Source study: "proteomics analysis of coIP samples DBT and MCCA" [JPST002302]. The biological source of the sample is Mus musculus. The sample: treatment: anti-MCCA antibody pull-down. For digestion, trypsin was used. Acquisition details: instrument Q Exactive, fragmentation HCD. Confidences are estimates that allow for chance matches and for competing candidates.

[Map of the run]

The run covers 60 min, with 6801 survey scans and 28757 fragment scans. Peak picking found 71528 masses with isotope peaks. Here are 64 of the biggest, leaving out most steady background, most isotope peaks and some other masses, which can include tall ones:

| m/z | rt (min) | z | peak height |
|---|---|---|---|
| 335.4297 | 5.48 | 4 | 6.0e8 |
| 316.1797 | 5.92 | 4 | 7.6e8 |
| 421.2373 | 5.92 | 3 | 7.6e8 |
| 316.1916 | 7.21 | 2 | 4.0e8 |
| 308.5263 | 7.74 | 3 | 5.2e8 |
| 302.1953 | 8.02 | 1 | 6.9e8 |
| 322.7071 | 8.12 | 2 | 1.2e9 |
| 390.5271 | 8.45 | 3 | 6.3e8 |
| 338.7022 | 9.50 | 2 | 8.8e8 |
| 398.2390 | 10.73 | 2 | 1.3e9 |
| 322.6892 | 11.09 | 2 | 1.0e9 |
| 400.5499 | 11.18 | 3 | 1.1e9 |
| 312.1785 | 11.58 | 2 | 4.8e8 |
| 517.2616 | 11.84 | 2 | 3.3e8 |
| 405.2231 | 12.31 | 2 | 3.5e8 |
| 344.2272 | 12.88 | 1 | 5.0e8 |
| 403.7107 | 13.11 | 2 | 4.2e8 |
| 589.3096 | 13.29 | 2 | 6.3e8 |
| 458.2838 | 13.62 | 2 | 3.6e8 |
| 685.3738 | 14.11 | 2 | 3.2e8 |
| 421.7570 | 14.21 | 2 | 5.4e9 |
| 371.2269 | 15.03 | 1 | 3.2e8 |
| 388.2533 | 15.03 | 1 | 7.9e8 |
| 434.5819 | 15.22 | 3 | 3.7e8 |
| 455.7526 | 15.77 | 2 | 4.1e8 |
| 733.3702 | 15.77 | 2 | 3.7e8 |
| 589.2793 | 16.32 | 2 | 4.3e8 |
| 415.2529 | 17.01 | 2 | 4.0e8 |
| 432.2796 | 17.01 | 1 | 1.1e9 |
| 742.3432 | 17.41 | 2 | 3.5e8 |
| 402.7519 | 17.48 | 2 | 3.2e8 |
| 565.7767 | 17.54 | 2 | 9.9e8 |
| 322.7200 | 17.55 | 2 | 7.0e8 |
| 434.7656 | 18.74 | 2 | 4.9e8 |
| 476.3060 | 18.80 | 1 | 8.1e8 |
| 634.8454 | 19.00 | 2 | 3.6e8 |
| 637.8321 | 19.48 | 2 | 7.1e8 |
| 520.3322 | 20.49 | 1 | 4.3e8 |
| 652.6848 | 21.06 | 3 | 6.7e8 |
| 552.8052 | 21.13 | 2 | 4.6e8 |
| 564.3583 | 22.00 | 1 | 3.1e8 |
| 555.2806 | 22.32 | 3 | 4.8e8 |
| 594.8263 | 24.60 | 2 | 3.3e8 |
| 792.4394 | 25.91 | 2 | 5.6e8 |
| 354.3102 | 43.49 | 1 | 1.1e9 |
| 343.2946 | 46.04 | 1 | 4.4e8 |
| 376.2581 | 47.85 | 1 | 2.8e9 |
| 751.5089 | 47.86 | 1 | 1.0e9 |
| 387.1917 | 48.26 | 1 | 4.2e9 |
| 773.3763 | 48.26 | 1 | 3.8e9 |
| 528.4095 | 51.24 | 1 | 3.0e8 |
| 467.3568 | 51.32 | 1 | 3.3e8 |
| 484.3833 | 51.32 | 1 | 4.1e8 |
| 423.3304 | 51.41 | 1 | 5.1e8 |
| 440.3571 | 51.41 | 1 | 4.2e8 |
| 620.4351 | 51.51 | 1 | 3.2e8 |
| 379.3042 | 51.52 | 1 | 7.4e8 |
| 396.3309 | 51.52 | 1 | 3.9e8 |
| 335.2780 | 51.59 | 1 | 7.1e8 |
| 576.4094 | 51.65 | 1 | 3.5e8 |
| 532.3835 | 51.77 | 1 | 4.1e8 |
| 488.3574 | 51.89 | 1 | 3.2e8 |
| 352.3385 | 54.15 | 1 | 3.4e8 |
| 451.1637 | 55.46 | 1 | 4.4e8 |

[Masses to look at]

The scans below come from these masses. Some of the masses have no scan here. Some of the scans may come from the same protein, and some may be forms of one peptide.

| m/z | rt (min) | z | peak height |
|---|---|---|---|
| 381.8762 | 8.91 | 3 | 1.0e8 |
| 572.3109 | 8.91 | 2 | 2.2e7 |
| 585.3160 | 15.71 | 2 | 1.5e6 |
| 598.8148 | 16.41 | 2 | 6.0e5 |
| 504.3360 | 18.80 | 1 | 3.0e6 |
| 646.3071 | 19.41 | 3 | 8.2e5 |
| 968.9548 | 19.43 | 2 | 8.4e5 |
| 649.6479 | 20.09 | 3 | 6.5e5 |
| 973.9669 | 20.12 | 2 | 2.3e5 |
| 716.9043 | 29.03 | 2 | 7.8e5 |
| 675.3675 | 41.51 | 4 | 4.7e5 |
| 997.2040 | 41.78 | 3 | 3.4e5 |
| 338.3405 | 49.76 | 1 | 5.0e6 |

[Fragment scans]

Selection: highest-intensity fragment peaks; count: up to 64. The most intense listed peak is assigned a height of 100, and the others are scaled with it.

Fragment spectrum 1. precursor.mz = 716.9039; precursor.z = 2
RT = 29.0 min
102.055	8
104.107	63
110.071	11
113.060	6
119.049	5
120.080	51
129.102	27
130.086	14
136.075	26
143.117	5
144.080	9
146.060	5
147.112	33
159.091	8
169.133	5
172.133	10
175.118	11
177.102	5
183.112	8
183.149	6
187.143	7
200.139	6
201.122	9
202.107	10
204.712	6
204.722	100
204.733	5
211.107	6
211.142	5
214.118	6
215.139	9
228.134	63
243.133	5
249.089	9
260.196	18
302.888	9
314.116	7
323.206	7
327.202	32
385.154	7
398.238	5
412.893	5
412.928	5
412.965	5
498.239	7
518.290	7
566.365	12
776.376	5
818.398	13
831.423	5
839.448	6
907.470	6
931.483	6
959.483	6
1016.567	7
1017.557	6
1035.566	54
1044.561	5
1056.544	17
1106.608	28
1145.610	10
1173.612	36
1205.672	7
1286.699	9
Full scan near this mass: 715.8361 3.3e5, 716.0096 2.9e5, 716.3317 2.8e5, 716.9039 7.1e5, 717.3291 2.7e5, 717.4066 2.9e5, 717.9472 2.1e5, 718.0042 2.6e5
Proposed sequence: LNVAPVSDIIEIK and a sodium ion in place of a proton (+21.982 Da), position not fixed by the fragments
Assignment confidence: fairly high
From: Electron transfer flavoprotein subunit alpha, mitochondrial (Etfa, Q99LC5)
Assignments:
immonium E	102.055
y1-H2O+	129.102
y1-NH3+	130.086
y1+	147.112
a2+	200.139
b2-NH3+	211.107
b2+	228.134
y2+	260.196
b3+	327.202
b4+	398.238
y9++	518.290
b8+	818.398
y7+	839.448
b9+	931.483
a10+	1016.567
y9-H2O+	1017.557
y9+	1035.566
b10+	1044.561
y10+	1106.608
a11+	1145.610
b11+	1173.612
y11+	1205.672
b12+	1286.699

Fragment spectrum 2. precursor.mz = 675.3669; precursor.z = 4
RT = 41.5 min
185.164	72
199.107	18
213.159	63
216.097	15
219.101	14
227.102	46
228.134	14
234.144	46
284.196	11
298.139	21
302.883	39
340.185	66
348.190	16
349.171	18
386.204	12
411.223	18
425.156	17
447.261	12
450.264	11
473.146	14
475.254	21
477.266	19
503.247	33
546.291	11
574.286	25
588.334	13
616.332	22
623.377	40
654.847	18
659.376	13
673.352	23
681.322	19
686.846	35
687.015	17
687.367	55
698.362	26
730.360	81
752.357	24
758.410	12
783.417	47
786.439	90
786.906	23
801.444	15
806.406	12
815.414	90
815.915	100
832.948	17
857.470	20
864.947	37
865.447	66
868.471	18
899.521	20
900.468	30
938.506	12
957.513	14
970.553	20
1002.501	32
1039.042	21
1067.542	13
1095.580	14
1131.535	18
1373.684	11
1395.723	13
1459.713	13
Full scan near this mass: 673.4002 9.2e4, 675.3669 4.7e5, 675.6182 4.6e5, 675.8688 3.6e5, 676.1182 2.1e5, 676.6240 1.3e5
Proposed sequence: IVAPELYIAVGISGAIQ(deam)HLAGM(ox)KDSK
Assignment confidence: high
From: Electron transfer flavoprotein subunit alpha, mitochondrial (Etfa, Q99LC5)
Assignments:
a2+	185.164
internal PE-CO	199.107
b2+	213.159
internal SGA	216.097
internal PE	227.102
internal AVG	228.134
y2+	234.144
b3+	284.196
internal APE	298.139
internal PEL	340.185
internal YIA	348.190
y3+	349.171
internal APEL	411.223
internal YIAV	447.261
y4+	477.266
internal PELY	503.247
internal PELYI	616.332
b6+	623.377
y13-CH4SO++	654.847
y6+	681.322
y13++	686.846
internal PELYIA	687.367
y14-CH4SO++	698.362
y14++	730.360
y7+	752.357
y16-CH4SO++	783.417
b7+	786.439
y15++	786.906
y8-CH4SO+	801.444
y16-H2O++	806.406
y16++	815.414
y16++ M+1	815.915
y17-CH4SO++	832.948
y17++	864.947
y8+	865.447
y18-CH4SO++	868.471
b8+	899.521
y18++	900.468
y9-CH4SO+	938.506
b9+	970.553
y9+	1002.501
y10-CH4SO+	1067.542
y10+	1131.535
y14-CH4SO+	1395.723
y14+	1459.713

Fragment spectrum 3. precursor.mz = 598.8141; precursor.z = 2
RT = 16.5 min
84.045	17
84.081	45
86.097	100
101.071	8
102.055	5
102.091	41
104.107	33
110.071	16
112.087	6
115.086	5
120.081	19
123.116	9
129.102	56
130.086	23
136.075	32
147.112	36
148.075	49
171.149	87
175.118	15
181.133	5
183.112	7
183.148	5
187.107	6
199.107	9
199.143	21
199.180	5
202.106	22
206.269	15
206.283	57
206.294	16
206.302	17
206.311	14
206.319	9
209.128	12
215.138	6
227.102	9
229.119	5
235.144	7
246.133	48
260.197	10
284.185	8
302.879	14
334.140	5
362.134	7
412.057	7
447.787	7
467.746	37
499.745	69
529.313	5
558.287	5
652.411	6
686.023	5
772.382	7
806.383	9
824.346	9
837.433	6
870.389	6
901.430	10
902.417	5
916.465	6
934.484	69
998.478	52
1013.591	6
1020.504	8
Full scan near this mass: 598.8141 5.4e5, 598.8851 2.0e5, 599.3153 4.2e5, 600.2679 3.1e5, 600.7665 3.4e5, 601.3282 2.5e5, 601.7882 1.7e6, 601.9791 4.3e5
Proposed sequence: VVPEM(ox)TEILK, carrying a sodium ion in place of a proton (+21.982 Da) at an undetermined site
Assignment confidence: fairly high
From: Electron transfer flavoprotein subunit alpha, mitochondrial (Etfa, Q99LC5)
Assignments:
immonium E-H2O	84.045
immonium K-NH3	84.081
immonium L/I	86.097
immonium E	102.055
y1-H2O+	129.102
y1-NH3+	130.086
y1+	147.112
a2+	171.149
b2-H2O+	181.133
b2+	199.143
y2+	260.197
y8-CH4SO++	467.746
y8++	499.745
y6+	772.382
b7+	824.346
y7-CH4SO+	837.433
y7+	901.430
y8-CH4SO+	934.484
y8+	998.478

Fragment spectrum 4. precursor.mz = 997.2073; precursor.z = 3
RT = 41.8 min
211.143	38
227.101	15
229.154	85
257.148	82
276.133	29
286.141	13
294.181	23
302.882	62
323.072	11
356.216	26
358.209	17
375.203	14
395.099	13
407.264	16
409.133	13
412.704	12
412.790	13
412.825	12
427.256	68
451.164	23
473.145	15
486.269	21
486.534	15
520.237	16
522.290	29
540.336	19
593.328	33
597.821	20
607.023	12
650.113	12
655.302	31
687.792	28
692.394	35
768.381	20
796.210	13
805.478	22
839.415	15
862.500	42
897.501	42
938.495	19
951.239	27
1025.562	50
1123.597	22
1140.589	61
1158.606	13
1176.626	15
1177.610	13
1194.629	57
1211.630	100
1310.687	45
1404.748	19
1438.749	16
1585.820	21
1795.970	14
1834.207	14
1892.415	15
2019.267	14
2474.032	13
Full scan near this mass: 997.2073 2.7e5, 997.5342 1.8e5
Proposed sequence: (ac)-TIVAINKDPEAPIFQVADYGIVADLFK
Assignment confidence: fairly high
From: Electron transfer flavoprotein subunit alpha, mitochondrial (Etfa, Q99LC5)
Assignments:
internal PI	211.143
internal PE	227.101
a2+	229.154
b2+	257.148
internal FQ	276.133
internal VAD	286.141
y2+	294.181
b3+	356.216
internal PIF	358.209
internal FQV	375.203
y3+	407.264
b4+	427.256
internal PIFQ	486.269
y4+	522.290
b5+	540.336
y5+	593.328
b11++	597.821
y6+	692.394
y7+	805.478
y8+	862.500
b8+	897.501
y9+	1025.562
b10+	1123.597
y10+	1140.589
b11-H2O+	1176.626
b11-NH3+	1177.610
b11+	1194.629
y11+	1211.630
y12+	1310.687
y13+	1438.749
y14+	1585.820
y16+	1795.970

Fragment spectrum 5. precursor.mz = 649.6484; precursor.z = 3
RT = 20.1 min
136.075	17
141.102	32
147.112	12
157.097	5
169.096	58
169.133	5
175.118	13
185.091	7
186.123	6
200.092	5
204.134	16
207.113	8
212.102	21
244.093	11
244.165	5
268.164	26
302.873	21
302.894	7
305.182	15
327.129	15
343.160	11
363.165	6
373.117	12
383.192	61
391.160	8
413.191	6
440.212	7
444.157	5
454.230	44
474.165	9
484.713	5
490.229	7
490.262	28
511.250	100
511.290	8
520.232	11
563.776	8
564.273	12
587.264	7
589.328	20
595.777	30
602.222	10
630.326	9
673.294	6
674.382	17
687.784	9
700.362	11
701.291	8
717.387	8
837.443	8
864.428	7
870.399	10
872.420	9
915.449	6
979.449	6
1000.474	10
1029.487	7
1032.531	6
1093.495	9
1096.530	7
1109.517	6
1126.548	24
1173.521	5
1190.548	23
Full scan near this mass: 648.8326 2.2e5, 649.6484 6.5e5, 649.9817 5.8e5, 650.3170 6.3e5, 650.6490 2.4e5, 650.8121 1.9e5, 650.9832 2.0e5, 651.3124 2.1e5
Proposed sequence: (+26)-AAVDAGFVPNDM(ox)QVGQTGK
Assignment confidence: fairly high
From: Electron transfer flavoprotein subunit alpha, mitochondrial (Etfa, Q99LC5)
Assignments:
a2+	141.102
y1+	147.112
internal VG	157.097
b2+	169.096
y2-H2O+	186.123
y2+	204.134
internal PN	212.102
internal DAG	244.093
b3+	268.164
y3+	305.182
internal PND	327.129
internal VDAG	343.160
b4+	383.192
internal DAGF	391.160
b5+	454.230
internal PNDM(ox)	474.165
y9++	490.229
y5+	490.262
b6+	511.250
y11-CH4SO++	563.776
y11-NH3++	587.264
y6+	589.328
y11++	595.777
internal PNDM(ox)Q	602.222
y7-NH3+	700.362
internal PNDM(ox)QV	701.291
y7+	717.387
y8+	864.428
y9-CH4SO+	915.449
y9+	979.449
y10-CH4SO+	1029.487
y10+	1093.495
y11-CH4SO+	1126.548
y11-NH3+	1173.521
y11+	1190.548

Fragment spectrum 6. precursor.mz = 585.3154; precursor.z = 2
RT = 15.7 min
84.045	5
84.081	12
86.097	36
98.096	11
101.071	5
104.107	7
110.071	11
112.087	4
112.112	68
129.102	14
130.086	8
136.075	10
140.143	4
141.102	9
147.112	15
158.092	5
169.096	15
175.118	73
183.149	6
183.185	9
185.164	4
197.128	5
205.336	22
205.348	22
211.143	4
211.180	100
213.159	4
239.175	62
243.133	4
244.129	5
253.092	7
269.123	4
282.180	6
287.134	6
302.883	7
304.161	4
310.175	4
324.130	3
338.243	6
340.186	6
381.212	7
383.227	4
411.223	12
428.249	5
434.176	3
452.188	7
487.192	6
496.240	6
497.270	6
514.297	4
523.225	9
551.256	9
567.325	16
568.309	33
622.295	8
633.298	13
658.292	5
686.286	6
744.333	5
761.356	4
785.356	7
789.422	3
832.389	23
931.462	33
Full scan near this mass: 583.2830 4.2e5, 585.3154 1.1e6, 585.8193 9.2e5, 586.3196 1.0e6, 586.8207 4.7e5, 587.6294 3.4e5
Proposed sequence: (+26)-VLVAQHDAYK
Assignment confidence: medium
From: Electron transfer flavoprotein subunit alpha, mitochondrial (Etfa, Q99LC5), if the peptide is right
Assignments:
immonium Q-NH3	84.045
immonium K-NH3	84.081
immonium L/I	86.097
a1+	98.096
immonium Q	101.071
immonium H	110.071
y1-H2O+	129.102
y1-NH3+	130.086
immonium Y	136.075
y1+	147.112
internal LV-CO	185.164
a2+	211.180
internal LV	213.159
b2+	239.175
internal HD	253.092
y2+	310.175
internal HDA	324.130
b3+	338.243
y3+	381.212
internal AQHD	452.188
internal HDAY	487.192
y4+	496.240
y5+	633.298
y6-NH3+	744.333
y6+	761.356
b7+	789.422
y7+	832.389
y8+	931.462

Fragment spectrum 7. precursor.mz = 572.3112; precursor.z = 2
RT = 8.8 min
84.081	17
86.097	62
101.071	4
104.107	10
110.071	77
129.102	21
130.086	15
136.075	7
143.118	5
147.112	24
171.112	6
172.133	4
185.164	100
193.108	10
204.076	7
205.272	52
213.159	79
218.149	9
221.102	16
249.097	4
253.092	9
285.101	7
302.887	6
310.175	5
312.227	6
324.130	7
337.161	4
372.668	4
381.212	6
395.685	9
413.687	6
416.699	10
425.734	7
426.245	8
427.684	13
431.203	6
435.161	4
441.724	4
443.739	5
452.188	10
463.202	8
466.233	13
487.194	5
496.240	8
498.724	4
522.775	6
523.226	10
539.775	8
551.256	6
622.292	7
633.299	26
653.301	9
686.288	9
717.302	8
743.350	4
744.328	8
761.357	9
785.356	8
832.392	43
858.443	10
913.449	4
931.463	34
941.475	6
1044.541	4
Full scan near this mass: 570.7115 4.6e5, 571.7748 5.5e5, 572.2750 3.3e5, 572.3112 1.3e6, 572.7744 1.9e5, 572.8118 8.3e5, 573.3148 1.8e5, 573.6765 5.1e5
Proposed sequence: VLVAQHDAYK
Assignment confidence: high
From: Electron transfer flavoprotein subunit alpha, mitochondrial (Etfa, Q99LC5)
Assignments:
immonium K-NH3	84.081
immonium L/I	86.097
immonium Q	101.071
immonium H	110.071
y1-H2O+	129.102
y1-NH3+	130.086
immonium Y	136.075
internal VA-CO	143.118
y1+	147.112
internal VA	171.112
a2+	185.164
b2+	213.159
internal HD	253.092
y2+	310.175
b3+	312.227
internal HDA	324.130
internal AQH	337.161
y6-NH3++	372.668
y3+	381.212
y7++	416.699
internal AQHD	452.188
y8++	466.233
internal HDAY	487.194
y4+	496.240
y9++	522.775
y5+	633.299
y6-H2O+	743.350
y6-NH3+	744.328
y6+	761.357
y7+	832.392
y8-H2O+	913.449
y8+	931.463
y9+	1044.541

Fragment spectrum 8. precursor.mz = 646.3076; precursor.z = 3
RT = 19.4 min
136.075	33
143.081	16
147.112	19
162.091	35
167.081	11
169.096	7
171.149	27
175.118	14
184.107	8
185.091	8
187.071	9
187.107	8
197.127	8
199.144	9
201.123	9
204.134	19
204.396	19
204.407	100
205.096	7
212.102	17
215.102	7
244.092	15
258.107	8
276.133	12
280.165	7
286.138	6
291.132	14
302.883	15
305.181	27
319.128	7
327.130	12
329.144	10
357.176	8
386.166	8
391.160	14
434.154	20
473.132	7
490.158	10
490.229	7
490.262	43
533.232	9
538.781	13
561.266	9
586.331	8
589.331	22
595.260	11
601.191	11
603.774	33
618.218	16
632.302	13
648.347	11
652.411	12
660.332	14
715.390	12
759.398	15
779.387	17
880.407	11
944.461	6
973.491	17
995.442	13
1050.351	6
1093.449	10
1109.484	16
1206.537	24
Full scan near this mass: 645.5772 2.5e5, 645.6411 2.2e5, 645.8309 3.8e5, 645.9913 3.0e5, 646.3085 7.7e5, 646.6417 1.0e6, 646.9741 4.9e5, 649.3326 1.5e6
Against scan 5, the neutral mass is about 10.02 Da lighter. The peaks in common include scan 5's y1+, y2+, y3+, y5+ and y6+.
Proposed sequence: AAVDAGFVPNDM(diox)QVGQTGK
Assignment confidence: fairly high
From: Electron transfer flavoprotein subunit alpha, mitochondrial (Etfa, Q99LC5)
Assignments:
b2+	143.081
y1+	147.112
y2-NH3+	187.107
y2+	204.134
internal DAG	244.092
internal AGF	276.133
internal AVD	286.138
y3+	305.181
internal PND	327.130
b4+	357.176
internal M(diox)QV	391.160
internal PNDM(diox)	490.158
y5+	490.262
y6+	589.331
y11-NH3++	595.260
y11++	603.774
internal PNDM(diox)Q	618.218
b7+	632.302
y9+	995.442
y10+	1109.484
y11+	1206.537

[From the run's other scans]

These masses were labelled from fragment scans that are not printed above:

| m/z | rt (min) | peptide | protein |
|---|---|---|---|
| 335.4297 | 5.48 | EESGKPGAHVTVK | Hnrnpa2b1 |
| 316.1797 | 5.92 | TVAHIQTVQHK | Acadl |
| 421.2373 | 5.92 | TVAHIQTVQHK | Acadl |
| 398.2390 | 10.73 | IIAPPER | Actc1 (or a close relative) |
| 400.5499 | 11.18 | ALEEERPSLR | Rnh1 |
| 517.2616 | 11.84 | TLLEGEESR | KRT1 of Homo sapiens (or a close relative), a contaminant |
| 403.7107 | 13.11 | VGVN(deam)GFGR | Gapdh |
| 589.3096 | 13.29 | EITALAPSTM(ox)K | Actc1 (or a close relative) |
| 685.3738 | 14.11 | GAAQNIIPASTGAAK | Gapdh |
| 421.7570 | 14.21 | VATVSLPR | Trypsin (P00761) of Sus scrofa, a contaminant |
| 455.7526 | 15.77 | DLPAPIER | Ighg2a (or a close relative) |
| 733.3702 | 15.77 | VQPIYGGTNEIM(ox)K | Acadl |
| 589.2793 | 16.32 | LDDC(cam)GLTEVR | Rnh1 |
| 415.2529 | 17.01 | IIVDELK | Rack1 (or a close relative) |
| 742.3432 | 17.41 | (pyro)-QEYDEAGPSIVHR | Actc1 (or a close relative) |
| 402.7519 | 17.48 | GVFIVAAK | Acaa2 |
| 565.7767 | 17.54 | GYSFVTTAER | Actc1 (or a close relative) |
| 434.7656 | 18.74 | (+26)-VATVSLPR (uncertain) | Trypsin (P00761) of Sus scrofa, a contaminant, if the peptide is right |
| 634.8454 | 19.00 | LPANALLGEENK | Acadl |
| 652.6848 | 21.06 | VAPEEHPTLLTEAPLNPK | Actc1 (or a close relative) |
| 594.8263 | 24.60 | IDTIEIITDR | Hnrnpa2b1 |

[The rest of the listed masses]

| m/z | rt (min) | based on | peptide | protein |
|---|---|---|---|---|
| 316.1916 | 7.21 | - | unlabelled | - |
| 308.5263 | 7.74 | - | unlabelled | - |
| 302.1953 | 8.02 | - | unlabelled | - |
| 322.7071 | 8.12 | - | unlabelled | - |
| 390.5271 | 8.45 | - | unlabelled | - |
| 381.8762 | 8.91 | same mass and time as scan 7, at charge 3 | VLVAQHDAYK | Etfa |
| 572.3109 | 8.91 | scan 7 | VLVAQHDAYK | Etfa |
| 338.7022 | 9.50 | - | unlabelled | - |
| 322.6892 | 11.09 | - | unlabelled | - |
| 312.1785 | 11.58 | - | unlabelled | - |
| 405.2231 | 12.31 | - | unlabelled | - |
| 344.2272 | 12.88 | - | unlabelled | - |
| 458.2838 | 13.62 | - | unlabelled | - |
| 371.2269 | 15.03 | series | probably a PEG-type polymer or detergent, in a series with steps of C2H4O | - |
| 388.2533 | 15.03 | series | probably a PEG-type polymer or detergent, in a series with steps of C2H4O | - |
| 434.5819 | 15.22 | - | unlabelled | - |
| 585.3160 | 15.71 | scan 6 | (+26)-VLVAQHDAYK (uncertain) | Etfa, if the peptide is right |
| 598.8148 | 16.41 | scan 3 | VVPEM(ox)TEILK plus a sodium ion in place of a proton (+21.982 Da), site not determined | Etfa |
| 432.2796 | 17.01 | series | probably a PEG-type polymer or detergent, in a series with steps of C2H4O | - |
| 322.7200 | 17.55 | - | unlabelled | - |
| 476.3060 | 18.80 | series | probably a PEG-type polymer or detergent, in a series with steps of C2H4O | - |
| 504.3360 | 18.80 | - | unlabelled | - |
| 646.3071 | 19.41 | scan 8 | AAVDAGFVPNDM(diox)QVGQTGK | Etfa |
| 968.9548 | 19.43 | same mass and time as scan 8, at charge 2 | AAVDAGFVPNDM(diox)QVGQTGK | Etfa |
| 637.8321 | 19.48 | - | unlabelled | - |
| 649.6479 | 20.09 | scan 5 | (+26)-AAVDAGFVPNDM(ox)QVGQTGK | Etfa |
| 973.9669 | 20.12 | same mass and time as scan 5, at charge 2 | (+26)-AAVDAGFVPNDM(ox)QVGQTGK | Etfa |
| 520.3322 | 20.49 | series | probably a PEG-type polymer or detergent, in a series with steps of C2H4O | - |
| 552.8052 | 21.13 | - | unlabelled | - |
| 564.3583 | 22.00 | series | probably a PEG-type polymer or detergent, in a series with steps of C2H4O | - |
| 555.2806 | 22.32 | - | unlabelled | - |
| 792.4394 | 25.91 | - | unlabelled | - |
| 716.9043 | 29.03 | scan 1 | LNVAPVSDIIEIK, carrying a sodium ion in place of a proton (+21.982 Da) at an undetermined site | Etfa |
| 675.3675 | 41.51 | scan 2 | IVAPELYIAVGISGAIQ(deam)HLAGM(ox)KDSK | Etfa |
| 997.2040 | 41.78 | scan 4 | (ac)-TIVAINKDPEAPIFQVADYGIVADLFK | Etfa |
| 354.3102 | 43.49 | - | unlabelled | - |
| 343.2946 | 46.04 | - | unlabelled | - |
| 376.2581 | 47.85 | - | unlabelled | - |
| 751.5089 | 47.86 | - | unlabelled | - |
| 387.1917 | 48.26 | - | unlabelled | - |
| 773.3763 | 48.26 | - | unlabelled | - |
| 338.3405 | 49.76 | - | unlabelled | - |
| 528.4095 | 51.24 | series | probably a PEG-type polymer or detergent, in a series with steps of C2H4O | - |
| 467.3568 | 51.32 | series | probably a PEG-type polymer or detergent, in a series with steps of C2H4O | - |
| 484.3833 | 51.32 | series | probably a PEG-type polymer or detergent, in a series with steps of C2H4O | - |
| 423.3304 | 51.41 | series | probably a PEG-type polymer or detergent, in a series with steps of C2H4O | - |
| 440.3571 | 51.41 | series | probably a PEG-type polymer or detergent, in a series with steps of C2H4O | - |
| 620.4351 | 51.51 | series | probably a PEG-type polymer or detergent, in a series with steps of C2H4O | - |
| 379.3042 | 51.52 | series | probably a PEG-type polymer or detergent, in a series with steps of C2H4O | - |
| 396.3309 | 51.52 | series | probably a PEG-type polymer or detergent, in a series with steps of C2H4O | - |
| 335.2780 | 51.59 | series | probably a PEG-type polymer or detergent, in a series with steps of C2H4O | - |
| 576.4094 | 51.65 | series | probably a PEG-type polymer or detergent, in a series with steps of C2H4O | - |
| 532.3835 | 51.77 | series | probably a PEG-type polymer or detergent, in a series with steps of C2H4O | - |
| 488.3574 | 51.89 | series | probably a PEG-type polymer or detergent, in a series with steps of C2H4O | - |
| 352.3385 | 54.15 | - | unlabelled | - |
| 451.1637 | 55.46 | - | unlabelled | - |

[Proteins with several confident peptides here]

- Scans 1, 2, 3, 4, 5, 7 and 8: 6 peptides of Electron transfer flavoprotein subunit alpha, mitochondrial (Etfa, Q99LC5). These scans cover residues 76-85, 127-139 and 250-331 of its 333 residues. Scan 6 may belong here too.